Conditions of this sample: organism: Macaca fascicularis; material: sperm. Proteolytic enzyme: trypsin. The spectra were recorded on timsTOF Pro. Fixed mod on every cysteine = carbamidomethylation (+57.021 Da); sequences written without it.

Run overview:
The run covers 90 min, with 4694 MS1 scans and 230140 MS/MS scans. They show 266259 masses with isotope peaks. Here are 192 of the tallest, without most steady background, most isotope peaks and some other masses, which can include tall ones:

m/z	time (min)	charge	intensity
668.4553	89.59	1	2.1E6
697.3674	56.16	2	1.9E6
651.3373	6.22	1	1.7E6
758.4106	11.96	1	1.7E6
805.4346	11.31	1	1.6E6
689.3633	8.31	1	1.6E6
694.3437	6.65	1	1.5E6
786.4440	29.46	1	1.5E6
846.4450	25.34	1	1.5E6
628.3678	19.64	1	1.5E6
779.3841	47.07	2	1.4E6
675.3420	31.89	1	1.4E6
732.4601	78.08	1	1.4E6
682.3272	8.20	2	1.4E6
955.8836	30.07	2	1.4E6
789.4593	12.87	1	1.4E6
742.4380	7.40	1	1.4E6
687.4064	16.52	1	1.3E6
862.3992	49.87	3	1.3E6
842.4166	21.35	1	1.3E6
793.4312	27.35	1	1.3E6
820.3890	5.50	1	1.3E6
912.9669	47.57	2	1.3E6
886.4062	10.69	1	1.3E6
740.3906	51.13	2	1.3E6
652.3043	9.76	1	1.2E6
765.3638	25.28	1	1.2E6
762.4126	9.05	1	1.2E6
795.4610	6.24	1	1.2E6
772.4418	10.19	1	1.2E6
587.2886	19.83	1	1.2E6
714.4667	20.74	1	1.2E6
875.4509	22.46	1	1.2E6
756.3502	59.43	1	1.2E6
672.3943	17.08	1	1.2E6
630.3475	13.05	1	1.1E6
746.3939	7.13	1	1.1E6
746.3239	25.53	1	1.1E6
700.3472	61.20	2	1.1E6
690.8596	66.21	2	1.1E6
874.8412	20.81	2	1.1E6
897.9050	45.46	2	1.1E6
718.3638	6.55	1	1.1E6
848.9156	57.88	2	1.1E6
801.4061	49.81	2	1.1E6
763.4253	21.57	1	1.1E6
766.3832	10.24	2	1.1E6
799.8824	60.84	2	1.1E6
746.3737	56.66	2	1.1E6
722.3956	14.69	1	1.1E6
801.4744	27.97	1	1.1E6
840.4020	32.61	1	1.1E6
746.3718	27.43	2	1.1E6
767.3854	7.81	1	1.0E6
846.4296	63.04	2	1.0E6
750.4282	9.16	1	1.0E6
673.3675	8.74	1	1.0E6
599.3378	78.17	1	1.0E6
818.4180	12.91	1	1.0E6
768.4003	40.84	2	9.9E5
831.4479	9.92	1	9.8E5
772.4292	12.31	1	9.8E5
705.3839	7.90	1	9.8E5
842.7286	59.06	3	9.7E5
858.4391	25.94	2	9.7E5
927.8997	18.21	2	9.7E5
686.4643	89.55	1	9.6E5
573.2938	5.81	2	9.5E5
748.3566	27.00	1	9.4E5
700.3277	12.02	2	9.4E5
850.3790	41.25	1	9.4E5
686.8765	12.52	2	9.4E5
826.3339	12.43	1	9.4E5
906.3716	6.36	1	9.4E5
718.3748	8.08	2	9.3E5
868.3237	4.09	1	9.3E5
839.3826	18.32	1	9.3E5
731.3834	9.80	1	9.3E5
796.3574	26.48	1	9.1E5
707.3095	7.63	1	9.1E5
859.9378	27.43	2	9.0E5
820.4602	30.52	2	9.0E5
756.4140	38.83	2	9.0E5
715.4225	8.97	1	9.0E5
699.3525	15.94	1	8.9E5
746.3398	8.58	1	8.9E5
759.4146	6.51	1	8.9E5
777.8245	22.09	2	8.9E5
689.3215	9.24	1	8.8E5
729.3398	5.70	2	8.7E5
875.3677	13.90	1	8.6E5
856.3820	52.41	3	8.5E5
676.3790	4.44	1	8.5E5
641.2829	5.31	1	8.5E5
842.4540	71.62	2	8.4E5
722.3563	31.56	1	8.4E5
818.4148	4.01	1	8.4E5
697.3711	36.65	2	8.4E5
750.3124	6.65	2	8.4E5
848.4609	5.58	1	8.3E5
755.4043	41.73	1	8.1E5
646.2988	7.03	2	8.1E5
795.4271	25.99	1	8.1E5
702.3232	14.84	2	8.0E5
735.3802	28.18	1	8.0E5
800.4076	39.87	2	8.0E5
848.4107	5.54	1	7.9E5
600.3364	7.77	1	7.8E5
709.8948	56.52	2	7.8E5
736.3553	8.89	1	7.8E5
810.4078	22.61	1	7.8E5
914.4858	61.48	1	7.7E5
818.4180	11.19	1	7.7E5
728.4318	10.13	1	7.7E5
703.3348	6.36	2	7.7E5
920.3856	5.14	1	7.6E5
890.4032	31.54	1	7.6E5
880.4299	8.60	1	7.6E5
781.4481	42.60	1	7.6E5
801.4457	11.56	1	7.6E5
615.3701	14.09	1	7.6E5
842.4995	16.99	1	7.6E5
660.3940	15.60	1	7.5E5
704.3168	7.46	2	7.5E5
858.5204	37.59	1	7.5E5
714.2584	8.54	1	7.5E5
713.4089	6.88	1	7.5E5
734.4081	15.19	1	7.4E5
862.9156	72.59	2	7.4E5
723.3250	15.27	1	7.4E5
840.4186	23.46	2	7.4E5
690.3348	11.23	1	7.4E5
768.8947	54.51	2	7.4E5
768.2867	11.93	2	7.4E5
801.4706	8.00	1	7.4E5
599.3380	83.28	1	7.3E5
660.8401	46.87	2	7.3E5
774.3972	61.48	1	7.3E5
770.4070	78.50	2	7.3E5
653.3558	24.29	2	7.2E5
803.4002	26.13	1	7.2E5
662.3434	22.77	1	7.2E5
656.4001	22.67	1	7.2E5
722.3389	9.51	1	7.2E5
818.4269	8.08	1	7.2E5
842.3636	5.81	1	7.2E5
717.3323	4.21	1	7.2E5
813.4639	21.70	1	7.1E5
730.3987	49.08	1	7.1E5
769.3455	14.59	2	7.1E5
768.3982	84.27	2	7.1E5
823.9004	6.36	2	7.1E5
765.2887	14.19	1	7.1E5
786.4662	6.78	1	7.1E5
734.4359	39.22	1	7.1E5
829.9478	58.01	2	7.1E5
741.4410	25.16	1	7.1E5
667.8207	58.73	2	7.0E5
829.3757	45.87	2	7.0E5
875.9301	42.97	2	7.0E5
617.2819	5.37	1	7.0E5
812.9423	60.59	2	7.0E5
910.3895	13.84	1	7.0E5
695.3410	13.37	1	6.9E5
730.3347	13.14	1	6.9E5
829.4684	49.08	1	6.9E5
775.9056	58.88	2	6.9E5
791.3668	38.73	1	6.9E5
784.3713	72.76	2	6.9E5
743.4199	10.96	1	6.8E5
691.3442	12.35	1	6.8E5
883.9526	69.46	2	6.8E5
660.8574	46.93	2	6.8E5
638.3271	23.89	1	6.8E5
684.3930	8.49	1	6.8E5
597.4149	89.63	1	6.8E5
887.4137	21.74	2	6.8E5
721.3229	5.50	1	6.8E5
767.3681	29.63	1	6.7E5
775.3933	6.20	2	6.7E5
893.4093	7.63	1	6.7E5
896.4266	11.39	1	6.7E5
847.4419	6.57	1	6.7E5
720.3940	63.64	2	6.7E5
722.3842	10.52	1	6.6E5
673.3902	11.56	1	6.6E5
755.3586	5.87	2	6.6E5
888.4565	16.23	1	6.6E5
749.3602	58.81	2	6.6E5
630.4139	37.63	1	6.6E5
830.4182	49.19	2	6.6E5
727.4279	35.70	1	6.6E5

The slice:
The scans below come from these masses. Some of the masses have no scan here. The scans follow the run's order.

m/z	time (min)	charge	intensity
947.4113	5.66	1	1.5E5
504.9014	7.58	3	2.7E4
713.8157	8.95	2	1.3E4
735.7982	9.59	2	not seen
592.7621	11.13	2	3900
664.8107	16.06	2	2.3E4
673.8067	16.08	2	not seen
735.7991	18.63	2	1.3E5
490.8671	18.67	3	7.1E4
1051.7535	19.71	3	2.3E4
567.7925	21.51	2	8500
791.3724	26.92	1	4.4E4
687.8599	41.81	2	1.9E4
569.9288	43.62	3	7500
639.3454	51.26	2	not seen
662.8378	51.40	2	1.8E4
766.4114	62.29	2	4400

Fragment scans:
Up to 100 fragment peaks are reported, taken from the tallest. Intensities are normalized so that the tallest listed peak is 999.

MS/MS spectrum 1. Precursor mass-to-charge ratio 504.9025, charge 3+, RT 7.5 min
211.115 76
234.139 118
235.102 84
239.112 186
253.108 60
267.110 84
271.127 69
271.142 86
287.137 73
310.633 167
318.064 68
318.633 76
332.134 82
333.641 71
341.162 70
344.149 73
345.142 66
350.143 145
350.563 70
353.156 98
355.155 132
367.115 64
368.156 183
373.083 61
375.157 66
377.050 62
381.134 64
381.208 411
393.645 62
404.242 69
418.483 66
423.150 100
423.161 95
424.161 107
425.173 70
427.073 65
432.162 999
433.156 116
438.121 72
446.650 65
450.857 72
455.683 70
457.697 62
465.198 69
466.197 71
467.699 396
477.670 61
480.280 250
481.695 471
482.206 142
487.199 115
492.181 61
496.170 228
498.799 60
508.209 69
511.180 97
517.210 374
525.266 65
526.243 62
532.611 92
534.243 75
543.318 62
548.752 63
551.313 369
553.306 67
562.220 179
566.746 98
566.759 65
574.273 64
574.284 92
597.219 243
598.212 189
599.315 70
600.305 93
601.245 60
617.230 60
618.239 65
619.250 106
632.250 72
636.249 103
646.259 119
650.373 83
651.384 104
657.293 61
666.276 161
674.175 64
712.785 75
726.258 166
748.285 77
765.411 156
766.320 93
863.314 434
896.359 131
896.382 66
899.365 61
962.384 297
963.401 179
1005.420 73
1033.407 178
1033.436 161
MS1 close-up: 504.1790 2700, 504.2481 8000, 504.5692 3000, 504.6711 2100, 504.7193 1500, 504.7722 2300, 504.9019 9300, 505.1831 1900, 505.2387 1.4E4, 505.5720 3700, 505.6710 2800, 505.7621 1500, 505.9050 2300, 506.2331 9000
Sequence: HETHGGEDVAVFSK (0.99)
Labelled peaks:
| m/z | ion |
|---|---|
| 234.139 | y2 |
| 381.208 | y3 |
| 480.280 | y4 |
| 551.313 | y5 |
| 650.373 | y6 |
| 765.411 | y7 |
| 267.110 | b2 |
| 368.156 | b3 |
| 253.108 | b4++ |
| 562.220 | b5 |
| 619.250 | b6 |
| 748.285 | b7 |
| 863.314 | b8 |
| 432.162 | b8++ |
| 962.384 | b9 |
| 481.695 | b9++ |
| 1033.436 | b10 |
| 517.210 | b10++ |
| 566.759 | b11++ |
| 350.143 | b3-H2O |
| 487.199 | b4-H2O |
| 601.245 | b6-H2O |
| 423.161 | b8-H2O++ |
| 508.209 | b10-H2O++ |
| 239.112 | a2 |
| 1005.420 | a10 |
| 353.156 | int(THGG) |
| 425.173 | int(ETHG) |

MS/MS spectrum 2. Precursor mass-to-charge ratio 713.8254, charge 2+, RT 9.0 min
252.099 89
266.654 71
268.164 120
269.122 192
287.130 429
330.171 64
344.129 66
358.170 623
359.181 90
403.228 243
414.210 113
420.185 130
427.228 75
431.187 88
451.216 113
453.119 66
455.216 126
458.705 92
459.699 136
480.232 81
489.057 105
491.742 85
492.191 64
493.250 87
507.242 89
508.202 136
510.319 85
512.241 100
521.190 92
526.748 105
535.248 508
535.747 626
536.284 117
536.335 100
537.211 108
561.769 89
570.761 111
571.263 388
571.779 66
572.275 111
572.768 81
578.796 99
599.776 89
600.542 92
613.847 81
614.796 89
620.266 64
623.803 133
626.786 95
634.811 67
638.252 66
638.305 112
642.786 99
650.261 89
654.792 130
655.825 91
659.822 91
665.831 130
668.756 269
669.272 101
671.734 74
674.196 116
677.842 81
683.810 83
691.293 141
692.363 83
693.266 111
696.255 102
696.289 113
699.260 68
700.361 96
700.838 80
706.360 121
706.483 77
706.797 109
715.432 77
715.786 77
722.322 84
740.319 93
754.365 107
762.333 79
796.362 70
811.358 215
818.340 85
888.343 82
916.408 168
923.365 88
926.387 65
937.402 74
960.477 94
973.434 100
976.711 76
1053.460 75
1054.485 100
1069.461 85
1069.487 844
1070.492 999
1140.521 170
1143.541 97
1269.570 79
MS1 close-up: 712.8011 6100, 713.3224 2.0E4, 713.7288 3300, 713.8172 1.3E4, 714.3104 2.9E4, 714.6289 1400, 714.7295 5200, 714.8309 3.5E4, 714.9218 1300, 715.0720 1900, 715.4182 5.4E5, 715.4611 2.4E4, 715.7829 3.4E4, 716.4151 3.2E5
Sequence: TGQAPGCSYTAANK as its M+1 isotope (0.60); anything else (0.40)
Labelled peaks:
| m/z | ion |
|---|---|
| 403.228 | y4 |
| 754.365 | y7 |
| 287.130 | b3 |
| 358.170 | b4 |
| 455.216 | b5 |
| 512.241 | b6 |
| 269.122 | b3-H2O |
| 427.228 | a5 |

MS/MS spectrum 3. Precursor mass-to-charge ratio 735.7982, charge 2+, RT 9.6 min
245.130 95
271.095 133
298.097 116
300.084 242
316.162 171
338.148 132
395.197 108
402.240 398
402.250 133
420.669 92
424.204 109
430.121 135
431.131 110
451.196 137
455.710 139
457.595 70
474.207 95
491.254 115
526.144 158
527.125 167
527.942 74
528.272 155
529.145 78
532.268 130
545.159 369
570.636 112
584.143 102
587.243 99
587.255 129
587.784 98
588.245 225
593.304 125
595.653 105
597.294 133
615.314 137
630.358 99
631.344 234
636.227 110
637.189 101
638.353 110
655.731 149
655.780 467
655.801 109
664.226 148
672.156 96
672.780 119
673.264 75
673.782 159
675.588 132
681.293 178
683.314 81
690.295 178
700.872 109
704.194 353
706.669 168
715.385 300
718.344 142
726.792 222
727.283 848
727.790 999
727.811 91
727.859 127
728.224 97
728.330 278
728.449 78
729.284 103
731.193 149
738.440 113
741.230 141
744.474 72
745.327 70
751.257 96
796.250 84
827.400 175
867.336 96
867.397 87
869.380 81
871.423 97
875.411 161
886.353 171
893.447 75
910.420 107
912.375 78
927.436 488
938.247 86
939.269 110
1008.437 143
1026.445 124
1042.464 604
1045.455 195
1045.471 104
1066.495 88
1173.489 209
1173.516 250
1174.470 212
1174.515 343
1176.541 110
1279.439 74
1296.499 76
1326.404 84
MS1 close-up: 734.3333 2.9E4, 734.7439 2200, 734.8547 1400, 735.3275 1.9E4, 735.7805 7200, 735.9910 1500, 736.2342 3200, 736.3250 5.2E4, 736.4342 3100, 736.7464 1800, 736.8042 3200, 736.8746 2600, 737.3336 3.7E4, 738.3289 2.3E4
Sequence: CHMDCHDLLNR (0.99)
Labelled peaks:
| m/z | ion |
|---|---|
| 402.250 | y3 |
| 630.358 | y5 |
| 927.436 | y7 |
| 1042.464 | y8 |
| 1173.516 | y9 |
| 587.255 | y9++ |
| 655.780 | y10++ |
| 298.097 | b2 |
| 704.194 | b5 |
| 1296.499 | b10 |
| 910.420 | y7-NH3 |
| 455.710 | y7-NH3++ |
| 526.144 | b4-H2O |
| 726.792 | prec-H2O++ |
| 727.283 | prec-NH3++ |
| 727.790 | prec-NH3++ 13C |
| 1174.515 | y9 13C |

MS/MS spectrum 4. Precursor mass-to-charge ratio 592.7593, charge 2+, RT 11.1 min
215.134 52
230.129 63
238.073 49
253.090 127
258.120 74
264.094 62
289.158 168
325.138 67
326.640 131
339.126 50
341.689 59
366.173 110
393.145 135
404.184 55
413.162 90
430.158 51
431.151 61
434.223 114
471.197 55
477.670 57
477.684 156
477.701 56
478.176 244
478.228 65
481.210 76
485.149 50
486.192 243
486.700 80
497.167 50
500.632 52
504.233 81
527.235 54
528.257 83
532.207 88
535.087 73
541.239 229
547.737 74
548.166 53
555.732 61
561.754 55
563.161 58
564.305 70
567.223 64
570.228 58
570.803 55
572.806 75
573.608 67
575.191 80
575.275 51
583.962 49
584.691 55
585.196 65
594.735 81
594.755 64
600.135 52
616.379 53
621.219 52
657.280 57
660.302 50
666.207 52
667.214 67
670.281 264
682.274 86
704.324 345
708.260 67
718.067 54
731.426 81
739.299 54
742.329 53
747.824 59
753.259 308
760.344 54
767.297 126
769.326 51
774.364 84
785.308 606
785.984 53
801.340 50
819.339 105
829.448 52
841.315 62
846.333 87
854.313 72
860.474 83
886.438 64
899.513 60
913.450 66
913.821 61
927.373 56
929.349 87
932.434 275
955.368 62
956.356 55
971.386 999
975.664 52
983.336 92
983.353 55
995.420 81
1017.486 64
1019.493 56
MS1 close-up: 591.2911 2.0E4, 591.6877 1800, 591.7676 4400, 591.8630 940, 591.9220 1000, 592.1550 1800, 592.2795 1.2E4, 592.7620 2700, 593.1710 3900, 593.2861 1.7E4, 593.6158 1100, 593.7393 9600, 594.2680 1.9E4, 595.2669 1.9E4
Sequence: unassigned

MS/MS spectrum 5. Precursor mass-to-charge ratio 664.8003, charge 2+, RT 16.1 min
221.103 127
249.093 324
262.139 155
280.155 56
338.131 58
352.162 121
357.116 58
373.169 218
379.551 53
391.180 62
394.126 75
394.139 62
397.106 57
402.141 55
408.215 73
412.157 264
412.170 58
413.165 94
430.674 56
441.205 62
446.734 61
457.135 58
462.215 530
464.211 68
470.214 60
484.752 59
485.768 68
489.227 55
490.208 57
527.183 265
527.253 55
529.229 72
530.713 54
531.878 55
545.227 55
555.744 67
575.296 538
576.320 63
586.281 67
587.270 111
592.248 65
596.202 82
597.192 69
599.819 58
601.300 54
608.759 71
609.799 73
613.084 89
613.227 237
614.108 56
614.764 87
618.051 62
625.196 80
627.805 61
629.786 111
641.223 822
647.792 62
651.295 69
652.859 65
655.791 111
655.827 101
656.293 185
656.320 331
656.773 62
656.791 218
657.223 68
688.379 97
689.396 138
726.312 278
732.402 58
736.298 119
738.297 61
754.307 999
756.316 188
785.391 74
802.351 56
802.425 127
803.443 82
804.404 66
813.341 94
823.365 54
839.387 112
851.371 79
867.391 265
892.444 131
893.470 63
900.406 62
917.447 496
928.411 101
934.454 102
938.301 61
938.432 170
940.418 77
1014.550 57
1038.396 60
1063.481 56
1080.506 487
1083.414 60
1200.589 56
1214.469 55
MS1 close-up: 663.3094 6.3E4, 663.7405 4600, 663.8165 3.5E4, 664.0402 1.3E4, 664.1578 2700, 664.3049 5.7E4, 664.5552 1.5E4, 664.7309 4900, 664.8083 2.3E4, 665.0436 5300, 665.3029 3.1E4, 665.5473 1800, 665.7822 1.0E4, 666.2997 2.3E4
Sequence: [-18.0106]-EHYDNLLAEDK (0.75); anything else (0.25)
Labelled peaks:
| m/z | ion |
|---|---|
| 262.139 | y2 |
| 391.180 | y3 |
| 462.215 | y4 |
| 575.296 | y5 |
| 688.379 | y6 |
| 802.425 | y7 |
| 917.447 | y8 |
| 1080.506 | y9 |
| 249.093 | b2 |
| 412.157 | b3 |
| 527.183 | b4 |
| 641.223 | b5 |
| 754.307 | b6 |
| 867.391 | b7 |
| 938.432 | b8 |
| 373.169 | y3-H2O |
| 785.391 | y7-NH3 |
| 1063.481 | y9-NH3 |
| 736.298 | b6-H2O |
| 221.103 | a2 |
| 613.227 | a5 |
| 726.312 | a6 |
| 655.791 | prec-H2O++ |
| 656.293 | prec-NH3++ |
| 656.791 | prec-NH3++ 13C |

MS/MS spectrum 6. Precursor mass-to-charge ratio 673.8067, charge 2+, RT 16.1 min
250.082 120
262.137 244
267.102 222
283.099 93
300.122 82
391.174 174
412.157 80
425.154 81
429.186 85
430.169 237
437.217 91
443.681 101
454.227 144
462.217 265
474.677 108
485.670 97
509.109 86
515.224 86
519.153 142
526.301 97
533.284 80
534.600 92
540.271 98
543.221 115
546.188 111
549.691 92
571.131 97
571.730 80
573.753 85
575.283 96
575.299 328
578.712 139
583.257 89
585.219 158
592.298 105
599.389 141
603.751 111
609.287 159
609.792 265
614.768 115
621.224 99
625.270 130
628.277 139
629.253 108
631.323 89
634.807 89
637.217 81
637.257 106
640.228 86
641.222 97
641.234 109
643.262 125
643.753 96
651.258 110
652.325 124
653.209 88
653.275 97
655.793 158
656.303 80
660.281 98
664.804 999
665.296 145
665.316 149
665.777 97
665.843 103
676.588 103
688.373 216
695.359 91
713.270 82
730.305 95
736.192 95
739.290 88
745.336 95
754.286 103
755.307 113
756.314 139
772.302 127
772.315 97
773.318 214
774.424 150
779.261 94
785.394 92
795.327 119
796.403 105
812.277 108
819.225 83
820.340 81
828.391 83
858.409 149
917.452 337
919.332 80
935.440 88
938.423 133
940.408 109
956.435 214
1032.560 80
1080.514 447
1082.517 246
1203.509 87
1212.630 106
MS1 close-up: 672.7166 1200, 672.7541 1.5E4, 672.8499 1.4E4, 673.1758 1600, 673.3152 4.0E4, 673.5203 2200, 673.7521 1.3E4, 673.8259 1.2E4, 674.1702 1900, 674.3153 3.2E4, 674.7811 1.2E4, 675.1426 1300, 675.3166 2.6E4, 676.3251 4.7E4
Sequence: EHYDNLLAEDK (0.99)
Labelled peaks:
| m/z | ion |
|---|---|
| 262.137 | y2 |
| 391.174 | y3 |
| 462.217 | y4 |
| 575.299 | y5 |
| 688.373 | y6 |
| 917.452 | y8 |
| 1080.514 | y9 |
| 609.287 | y10++ |
| 267.102 | b2 |
| 430.169 | b3 |
| 772.315 | b6 |
| 956.435 | b8 |
| 785.394 | y7-NH3 |
| 412.157 | b3-H2O |
| 641.234 | b5-H2O |
| 938.423 | b8-H2O |
| 664.804 | prec-H2O++ |
| 665.296 | prec-NH3++ |

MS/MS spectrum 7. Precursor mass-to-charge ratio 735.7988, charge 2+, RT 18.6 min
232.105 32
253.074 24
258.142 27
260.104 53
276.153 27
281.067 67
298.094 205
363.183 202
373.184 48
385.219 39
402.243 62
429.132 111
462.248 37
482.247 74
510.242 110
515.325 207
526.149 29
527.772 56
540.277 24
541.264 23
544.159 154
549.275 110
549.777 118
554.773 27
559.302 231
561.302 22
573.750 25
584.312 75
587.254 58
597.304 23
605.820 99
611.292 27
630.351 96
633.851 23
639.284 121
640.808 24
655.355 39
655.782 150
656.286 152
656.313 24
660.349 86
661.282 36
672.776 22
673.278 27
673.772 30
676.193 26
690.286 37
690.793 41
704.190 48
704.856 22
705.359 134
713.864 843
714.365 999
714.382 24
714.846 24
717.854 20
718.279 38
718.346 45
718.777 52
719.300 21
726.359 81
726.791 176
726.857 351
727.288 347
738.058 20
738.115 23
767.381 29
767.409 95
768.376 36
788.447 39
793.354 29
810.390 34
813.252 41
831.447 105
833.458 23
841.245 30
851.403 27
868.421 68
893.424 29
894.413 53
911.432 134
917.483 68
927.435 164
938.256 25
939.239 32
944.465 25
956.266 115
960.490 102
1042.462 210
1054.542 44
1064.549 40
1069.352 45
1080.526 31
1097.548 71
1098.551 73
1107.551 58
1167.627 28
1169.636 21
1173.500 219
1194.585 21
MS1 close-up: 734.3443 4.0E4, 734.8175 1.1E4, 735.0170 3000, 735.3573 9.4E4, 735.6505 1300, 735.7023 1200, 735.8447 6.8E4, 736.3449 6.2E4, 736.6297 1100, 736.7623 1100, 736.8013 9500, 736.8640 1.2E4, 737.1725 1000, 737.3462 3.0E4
The same precursor as scan 3, but 9 min later. The peaks in common include that scan's b5, y3, y5, y7, y8, y9, y9++ and y10++.
Sequence: CHMDCHDLLNR (0.99)
Labelled peaks:
| m/z | ion |
|---|---|
| 402.243 | y3 |
| 515.325 | y4 |
| 630.351 | y5 |
| 767.409 | y6 |
| 927.435 | y7 |
| 1042.462 | y8 |
| 1173.500 | y9 |
| 587.254 | y9++ |
| 655.782 | y10++ |
| 298.094 | b2 |
| 429.132 | b3 |
| 544.159 | b4 |
| 704.190 | b5 |
| 841.245 | b6 |
| 956.266 | b7 |
| 1069.352 | b8 |
| 385.219 | y3-NH3 |
| 526.149 | b4-H2O |
| 938.256 | b7-H2O |
| 676.193 | a5 |
| 813.252 | a6 |
| 726.791 | prec-H2O++ |
| 727.288 | prec-NH3++ |
| 656.286 | y10++ 13C |

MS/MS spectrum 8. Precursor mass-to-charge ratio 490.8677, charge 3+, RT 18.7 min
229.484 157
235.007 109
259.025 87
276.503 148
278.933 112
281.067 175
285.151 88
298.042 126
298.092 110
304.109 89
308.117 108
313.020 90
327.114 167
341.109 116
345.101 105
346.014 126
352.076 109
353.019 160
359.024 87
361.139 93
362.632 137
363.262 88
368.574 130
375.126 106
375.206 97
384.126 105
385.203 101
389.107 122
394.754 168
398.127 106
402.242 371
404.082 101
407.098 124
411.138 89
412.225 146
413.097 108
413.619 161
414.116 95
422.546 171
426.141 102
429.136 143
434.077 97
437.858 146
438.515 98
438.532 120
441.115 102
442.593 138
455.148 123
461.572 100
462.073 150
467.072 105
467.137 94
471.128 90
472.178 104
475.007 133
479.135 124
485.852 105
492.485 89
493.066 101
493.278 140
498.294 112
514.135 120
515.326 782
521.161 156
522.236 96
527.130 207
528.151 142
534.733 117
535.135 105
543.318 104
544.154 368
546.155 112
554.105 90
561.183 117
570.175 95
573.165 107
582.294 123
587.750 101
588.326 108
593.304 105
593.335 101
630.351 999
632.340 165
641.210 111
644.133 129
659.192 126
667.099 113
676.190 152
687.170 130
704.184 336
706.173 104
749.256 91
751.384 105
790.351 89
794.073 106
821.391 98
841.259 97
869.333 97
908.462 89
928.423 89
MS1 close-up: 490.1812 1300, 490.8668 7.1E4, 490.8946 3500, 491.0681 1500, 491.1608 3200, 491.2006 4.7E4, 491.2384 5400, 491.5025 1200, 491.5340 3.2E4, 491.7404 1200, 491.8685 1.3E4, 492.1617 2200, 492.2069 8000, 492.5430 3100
The same neutral mass as scan 3, in a different charge state, but 9 min later. Shared peaks include scan 3's b2, b5, y3 and y5.
Sequence: CHMDCHDLLNR (0.99)
Labelled peaks:
| m/z | ion |
|---|---|
| 402.242 | y3 |
| 515.326 | y4 |
| 630.351 | y5 |
| 298.092 | b2 |
| 429.136 | b3 |
| 544.154 | b4 |
| 704.184 | b5 |
| 841.259 | b6 |
| 498.294 | y4-NH3 |
| 375.206 | y6-H2O++ |
| 676.190 | a5 |
| 407.098 | int(MDC) |

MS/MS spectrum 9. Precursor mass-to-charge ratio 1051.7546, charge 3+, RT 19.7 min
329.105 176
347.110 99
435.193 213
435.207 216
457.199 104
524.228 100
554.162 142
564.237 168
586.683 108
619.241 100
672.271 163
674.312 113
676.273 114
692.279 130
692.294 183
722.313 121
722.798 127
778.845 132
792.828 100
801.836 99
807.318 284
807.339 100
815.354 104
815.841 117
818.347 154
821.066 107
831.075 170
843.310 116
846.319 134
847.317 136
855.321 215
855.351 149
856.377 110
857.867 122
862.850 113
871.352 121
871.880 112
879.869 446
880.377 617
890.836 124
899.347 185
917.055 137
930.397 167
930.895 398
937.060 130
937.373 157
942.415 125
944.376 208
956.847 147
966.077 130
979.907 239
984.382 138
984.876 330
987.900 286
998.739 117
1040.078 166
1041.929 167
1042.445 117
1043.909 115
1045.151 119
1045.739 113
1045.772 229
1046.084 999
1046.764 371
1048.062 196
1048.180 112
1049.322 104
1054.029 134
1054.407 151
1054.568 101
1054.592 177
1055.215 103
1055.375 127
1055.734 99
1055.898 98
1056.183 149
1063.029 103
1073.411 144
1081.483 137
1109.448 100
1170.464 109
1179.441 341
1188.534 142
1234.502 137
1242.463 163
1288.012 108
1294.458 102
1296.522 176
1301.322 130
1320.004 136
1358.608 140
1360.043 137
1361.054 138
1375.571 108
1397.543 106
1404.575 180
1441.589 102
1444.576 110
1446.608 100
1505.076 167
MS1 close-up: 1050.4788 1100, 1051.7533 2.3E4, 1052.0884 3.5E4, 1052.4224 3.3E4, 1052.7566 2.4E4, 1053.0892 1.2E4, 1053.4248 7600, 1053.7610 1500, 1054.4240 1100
Sequence: SDGSPAGDKEELGNSWQTDQDEDQECQK (0.90)
Labelled peaks:
| m/z | ion |
|---|---|
| 435.207 | y3 |
| 564.237 | y4 |
| 692.294 | y5 |
| 807.339 | y6 |
| 1179.441 | y9 |
| 1294.458 | y10 |
| 855.351 | y13++ |
| 984.382 | y16++ |
| 1320.004 | y22++ |
| 347.110 | b4 |
| 815.354 | b9 |
| 944.376 | b10 |
| 1073.411 | b11 |
| 1444.576 | b15 |
| 722.798 | b15++ |
| 815.841 | b16++ |
| 879.869 | b17++ |
| 930.397 | b18++ |
| 987.900 | b19++ |
| 1109.448 | b21++ |
| 1360.043 | b25++ |
| 846.319 | y13-H2O++ |
| 329.105 | b4-H2O |
| 871.352 | b17-NH3++ |
| 1045.772 | prec-H2O+++ |
| 1046.084 | prec-NH3+++ |
| 880.377 | b17++ 13C |

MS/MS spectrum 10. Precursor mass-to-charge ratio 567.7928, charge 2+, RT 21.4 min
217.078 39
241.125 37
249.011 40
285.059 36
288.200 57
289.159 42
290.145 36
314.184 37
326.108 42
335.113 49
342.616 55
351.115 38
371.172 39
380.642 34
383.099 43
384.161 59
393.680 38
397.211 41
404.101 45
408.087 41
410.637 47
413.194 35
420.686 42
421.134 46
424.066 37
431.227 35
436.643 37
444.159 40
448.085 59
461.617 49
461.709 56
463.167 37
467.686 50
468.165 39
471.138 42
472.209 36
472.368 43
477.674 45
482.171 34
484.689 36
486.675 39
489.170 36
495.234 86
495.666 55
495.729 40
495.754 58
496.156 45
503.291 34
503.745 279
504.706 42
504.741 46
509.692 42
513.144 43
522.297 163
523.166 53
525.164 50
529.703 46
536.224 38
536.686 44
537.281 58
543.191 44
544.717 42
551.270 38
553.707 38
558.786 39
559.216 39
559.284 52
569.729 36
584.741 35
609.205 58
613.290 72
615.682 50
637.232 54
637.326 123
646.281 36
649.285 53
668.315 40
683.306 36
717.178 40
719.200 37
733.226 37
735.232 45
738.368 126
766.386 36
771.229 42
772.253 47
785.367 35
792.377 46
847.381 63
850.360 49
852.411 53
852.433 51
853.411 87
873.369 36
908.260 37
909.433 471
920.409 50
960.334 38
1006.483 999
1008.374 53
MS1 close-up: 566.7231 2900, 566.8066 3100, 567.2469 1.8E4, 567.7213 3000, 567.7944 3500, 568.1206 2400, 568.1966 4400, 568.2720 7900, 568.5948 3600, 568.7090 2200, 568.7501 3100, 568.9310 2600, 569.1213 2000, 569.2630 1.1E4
Sequence: KPGNTDFSIR (0.99)
Labelled peaks:
| m/z | ion |
|---|---|
| 288.200 | y2 |
| 522.297 | y4 |
| 637.326 | y5 |
| 738.368 | y6 |
| 852.411 | y7 |
| 909.433 | y8 |
| 1006.483 | y9 |
| 503.745 | y9++ |
| 397.211 | b4 |
| 613.290 | b6 |
| 847.381 | b8 |
| 495.234 | y9-NH3++ |
| 558.786 | prec-H2O++ |
| 559.284 | prec-NH3++ |
| 217.078 | int(TD) |

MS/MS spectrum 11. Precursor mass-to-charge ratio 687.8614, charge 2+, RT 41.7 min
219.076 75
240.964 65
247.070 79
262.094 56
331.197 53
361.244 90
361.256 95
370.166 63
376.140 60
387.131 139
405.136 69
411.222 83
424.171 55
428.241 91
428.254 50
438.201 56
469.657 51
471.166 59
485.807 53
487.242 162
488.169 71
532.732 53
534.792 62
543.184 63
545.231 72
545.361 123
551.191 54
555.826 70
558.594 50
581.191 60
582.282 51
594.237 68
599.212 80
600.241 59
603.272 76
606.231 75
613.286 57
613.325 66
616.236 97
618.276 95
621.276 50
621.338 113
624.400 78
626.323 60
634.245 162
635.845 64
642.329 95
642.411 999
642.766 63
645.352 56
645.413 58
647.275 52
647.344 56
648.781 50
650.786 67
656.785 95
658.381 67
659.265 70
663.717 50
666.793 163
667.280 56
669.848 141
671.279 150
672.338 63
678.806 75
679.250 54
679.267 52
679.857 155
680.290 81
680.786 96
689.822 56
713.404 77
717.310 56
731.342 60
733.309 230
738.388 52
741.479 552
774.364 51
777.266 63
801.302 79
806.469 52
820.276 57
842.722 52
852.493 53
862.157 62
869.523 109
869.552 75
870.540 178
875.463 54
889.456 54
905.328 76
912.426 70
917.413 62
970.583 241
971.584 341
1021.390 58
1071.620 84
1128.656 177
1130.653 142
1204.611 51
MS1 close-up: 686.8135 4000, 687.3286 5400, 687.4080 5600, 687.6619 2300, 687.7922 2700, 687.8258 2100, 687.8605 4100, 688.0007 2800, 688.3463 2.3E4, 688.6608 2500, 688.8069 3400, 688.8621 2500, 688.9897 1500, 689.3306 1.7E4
Sequence: DMGTTQVPLATLK (0.99)
Labelled peaks:
| m/z | ion |
|---|---|
| 361.244 | y3 |
| 545.361 | y5 |
| 642.411 | y6 |
| 741.479 | y7 |
| 869.552 | y8 |
| 970.583 | y9 |
| 485.807 | y9++ |
| 1071.620 | y10 |
| 1128.656 | y11 |
| 247.070 | b2 |
| 405.136 | b4 |
| 634.245 | b6 |
| 733.309 | b7 |
| 624.400 | y6-H2O |
| 555.826 | y11-H2O++ |
| 621.338 | y12-H2O++ |
| 387.131 | b4-H2O |
| 488.169 | b5-H2O |
| 616.236 | b6-H2O |
| 219.076 | a2 |

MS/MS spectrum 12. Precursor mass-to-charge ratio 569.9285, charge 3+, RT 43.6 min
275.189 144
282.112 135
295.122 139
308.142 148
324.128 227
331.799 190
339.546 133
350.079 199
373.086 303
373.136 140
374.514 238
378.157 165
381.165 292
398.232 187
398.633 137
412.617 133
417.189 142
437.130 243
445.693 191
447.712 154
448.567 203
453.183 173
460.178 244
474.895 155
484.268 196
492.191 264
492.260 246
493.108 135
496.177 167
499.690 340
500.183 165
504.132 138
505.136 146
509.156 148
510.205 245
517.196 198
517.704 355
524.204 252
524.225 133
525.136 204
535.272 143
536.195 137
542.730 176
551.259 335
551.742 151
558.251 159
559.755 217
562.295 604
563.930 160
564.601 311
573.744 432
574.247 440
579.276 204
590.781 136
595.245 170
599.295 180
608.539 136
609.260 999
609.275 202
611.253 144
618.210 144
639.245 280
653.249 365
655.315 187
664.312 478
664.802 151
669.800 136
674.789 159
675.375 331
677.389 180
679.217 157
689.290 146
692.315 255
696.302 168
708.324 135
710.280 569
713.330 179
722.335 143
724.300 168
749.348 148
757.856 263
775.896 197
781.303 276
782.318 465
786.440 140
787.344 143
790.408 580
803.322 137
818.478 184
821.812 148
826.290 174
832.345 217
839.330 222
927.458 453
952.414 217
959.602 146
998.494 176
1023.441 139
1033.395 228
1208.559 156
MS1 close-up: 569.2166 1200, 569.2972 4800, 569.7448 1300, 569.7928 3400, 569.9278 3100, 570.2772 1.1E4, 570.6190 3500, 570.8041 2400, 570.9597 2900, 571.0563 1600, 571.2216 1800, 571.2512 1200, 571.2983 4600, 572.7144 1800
Sequence: GHWEEAAHDLALACK (0.99)
Labelled peaks:
| m/z | ion |
|---|---|
| 562.295 | y5 |
| 675.375 | y6 |
| 790.408 | y7 |
| 927.458 | y8 |
| 998.494 | y9 |
| 535.272 | y10++ |
| 664.312 | y12++ |
| 381.165 | b3 |
| 510.205 | b4 |
| 639.245 | b5 |
| 710.280 | b6 |
| 781.303 | b7 |
| 1033.395 | b9 |
| 517.196 | b9++ |
| 573.744 | b10++ |
| 609.275 | b11++ |
| 590.781 | y11-H2O++ |
| 655.315 | y12-H2O++ |
| 492.191 | b4-H2O |
| 692.315 | b13-H2O++ |
| 611.253 | a5 |
| 563.930 | prec-H2O+++ |
| 324.128 | int(AHD) |
| 453.183 | int(HWE) |
| 574.247 | b10++ 13C |

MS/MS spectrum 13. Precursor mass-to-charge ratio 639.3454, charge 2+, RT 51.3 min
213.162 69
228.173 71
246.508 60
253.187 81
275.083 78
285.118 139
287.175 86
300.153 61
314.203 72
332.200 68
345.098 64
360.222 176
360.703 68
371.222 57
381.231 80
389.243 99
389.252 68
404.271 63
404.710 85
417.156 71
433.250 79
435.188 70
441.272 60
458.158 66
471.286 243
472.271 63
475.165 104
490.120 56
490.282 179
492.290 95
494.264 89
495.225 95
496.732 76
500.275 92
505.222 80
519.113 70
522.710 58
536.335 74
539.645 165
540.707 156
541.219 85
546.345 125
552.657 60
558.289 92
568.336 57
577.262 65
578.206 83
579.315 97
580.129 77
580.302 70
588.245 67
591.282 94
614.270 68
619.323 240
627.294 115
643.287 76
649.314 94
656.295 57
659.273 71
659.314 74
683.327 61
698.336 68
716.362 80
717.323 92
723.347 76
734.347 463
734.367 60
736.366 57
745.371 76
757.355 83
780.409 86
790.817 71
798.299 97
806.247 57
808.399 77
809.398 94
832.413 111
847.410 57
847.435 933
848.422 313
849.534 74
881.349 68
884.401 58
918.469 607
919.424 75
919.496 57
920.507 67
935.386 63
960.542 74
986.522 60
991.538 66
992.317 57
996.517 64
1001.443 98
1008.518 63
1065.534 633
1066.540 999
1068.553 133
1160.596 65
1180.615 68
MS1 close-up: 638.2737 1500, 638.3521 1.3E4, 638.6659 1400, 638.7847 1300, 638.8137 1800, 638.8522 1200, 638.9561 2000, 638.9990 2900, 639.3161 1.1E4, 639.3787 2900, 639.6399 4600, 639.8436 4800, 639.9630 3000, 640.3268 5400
Sequence: VIFALDETELK (0.99)
Labelled peaks:
| m/z | ion |
|---|---|
| 389.243 | y3 |
| 490.282 | y4 |
| 619.323 | y5 |
| 734.347 | y6 |
| 847.435 | y7 |
| 918.469 | y8 |
| 1065.534 | y9 |
| 213.162 | b2 |
| 360.222 | b3 |
| 371.222 | y3-H2O |
| 472.271 | y4-H2O |
| 717.323 | y6-NH3 |
| 1160.596 | y10-H2O |
| 300.153 | int(ALD) |
| 475.165 | int(DETE) |

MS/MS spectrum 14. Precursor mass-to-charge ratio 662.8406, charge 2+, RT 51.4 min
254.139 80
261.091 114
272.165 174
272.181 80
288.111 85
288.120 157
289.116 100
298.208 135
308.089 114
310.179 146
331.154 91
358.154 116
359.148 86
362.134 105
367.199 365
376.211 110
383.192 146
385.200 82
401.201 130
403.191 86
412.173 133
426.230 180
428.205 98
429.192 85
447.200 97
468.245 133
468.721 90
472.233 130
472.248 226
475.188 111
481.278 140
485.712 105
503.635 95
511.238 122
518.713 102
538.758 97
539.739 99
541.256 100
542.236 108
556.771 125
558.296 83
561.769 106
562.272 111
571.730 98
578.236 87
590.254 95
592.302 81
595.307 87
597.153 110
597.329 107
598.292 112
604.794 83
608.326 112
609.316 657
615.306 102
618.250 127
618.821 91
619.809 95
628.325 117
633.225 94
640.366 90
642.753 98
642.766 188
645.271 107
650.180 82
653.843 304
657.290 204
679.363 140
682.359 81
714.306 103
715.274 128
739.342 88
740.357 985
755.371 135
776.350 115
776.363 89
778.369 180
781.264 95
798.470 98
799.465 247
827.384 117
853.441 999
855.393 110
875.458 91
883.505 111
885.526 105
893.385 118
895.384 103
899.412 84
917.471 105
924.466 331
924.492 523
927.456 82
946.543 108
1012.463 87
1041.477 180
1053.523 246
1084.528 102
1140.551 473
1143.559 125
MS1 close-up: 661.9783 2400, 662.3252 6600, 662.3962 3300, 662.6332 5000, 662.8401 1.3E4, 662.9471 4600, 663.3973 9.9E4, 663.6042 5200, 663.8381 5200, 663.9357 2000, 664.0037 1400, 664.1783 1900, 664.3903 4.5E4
Sequence: ALSEALMELGYK (0.99)
Labelled peaks:
| m/z | ion |
|---|---|
| 310.179 | y2 |
| 367.199 | y3 |
| 609.316 | y5 |
| 740.357 | y6 |
| 853.441 | y7 |
| 924.492 | y8 |
| 1053.523 | y9 |
| 1140.551 | y10 |
| 272.165 | b3 |
| 401.201 | b4 |
| 472.233 | b5 |
| 592.302 | y5-NH3 |
| 561.769 | y10-H2O++ |
| 562.272 | y10-NH3++ |
| 618.821 | y11-NH3++ |
| 383.192 | b4-H2O |
| 827.384 | b8-H2O |
| 653.843 | prec-H2O++ |
| 288.120 | int(SEA) |

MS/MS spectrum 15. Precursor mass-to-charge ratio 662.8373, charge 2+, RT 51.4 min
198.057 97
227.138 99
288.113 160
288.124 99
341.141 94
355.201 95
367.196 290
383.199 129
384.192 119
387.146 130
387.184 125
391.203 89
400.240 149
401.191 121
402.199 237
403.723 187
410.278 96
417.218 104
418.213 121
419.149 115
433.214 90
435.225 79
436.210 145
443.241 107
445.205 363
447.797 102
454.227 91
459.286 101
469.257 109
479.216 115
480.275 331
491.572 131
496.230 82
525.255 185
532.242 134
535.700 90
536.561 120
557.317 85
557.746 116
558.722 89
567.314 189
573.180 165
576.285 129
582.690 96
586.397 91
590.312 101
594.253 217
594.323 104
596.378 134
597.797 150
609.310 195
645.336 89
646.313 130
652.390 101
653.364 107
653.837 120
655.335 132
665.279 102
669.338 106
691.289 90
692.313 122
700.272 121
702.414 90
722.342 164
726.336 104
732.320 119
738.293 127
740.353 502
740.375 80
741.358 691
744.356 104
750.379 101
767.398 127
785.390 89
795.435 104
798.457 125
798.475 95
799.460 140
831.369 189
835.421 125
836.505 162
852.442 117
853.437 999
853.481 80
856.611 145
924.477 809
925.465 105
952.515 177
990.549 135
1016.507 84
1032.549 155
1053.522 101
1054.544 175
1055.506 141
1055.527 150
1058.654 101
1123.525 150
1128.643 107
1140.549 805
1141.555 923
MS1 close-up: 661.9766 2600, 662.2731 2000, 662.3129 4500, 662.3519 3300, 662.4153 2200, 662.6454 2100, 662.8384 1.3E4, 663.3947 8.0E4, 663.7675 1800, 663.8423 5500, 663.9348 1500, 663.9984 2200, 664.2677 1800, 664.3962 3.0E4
Same precursor as scan 14 and at about the same time. The peaks in common include that scan's b4, y3, y5, y6, y7, y8, y9 and y10.
Sequence: ALSEALMELGYK (0.99)
Labelled peaks:
| m/z | ion |
|---|---|
| 367.196 | y3 |
| 480.275 | y4 |
| 609.310 | y5 |
| 740.375 | y6 |
| 853.437 | y7 |
| 924.477 | y8 |
| 1053.522 | y9 |
| 1140.549 | y10 |
| 401.191 | b4 |
| 722.342 | y6-H2O |
| 835.421 | y7-H2O |
| 418.213 | y7-H2O++ |
| 1123.525 | y10-NH3 |
| 383.199 | b4-H2O |
| 454.227 | b5-H2O |
| 567.314 | b6-H2O |
| 653.837 | prec-H2O++ |
| 288.113 | int(SEA) |
| 445.205 | int(EALM) |
| 1141.555 | y10 13C |

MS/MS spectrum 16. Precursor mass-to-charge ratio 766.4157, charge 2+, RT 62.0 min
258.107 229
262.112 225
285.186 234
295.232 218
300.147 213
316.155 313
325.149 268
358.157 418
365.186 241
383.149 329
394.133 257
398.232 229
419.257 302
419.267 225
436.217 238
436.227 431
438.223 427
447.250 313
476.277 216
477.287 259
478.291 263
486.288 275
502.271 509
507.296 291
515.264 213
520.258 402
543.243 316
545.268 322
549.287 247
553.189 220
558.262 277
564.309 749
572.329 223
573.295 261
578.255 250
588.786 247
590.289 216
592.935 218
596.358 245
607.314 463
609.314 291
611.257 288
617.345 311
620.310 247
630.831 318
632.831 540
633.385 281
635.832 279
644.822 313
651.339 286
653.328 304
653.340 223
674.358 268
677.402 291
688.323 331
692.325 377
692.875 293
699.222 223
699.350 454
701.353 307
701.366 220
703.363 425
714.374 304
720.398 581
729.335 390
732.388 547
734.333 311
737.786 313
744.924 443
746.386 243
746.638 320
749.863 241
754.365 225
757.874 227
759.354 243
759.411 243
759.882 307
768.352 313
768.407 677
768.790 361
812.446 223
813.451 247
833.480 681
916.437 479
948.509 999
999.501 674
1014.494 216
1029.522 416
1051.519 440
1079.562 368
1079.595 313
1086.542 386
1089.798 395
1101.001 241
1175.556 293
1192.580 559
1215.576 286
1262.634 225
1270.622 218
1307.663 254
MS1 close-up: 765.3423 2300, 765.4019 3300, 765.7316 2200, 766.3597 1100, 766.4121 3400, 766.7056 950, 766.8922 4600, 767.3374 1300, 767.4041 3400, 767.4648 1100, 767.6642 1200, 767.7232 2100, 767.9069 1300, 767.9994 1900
Sequence: LLLDEDLIK[+43.0058]GTMK (0.80); LLLDEDLIKGTMK[+43.0058] (0.10)
These differ only in where the modification sits.
Labelled peaks, assuming the first:
| m/z | ion |
|---|---|
| 436.227 | y4 |
| 607.314 | y5 |
| 720.398 | y6 |
| 833.480 | y7 |
| 948.509 | y8 |
| 1192.580 | y10 |
| 653.340 | y11++ |
| 699.350 | b6 |
| 812.446 | b7 |
| 590.289 | y5-NH3 |
| 703.363 | y6-NH3 |
| 1175.556 | y10-NH3 |
| 644.822 | y11-NH3++ |
| 701.366 | y12-NH3++ |
| 1079.595 | b9-NH3 |

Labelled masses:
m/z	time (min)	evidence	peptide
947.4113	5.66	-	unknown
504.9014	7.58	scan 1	HETHGGEDVAVFSK
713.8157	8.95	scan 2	TGQAPGCSYTAANK as its M+1 isotope (uncertain)
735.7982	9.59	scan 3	CHMDCHDLLNR
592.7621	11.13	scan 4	unknown
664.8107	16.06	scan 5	[-18.0106]-EHYDNLLAEDK (uncertain)
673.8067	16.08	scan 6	EHYDNLLAEDK
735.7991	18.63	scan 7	CHMDCHDLLNR
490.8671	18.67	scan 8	CHMDCHDLLNR
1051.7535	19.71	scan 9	SDGSPAGDKEELGNSWQTDQDEDQECQK
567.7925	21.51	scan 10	KPGNTDFSIR
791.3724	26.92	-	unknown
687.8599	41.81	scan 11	DMGTTQVPLATLK
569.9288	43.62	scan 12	GHWEEAAHDLALACK
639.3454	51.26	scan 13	VIFALDETELK
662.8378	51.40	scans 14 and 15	ALSEALMELGYK
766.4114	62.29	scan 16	LLLDEDLIK[+43.0058]GTMK (site uncertain)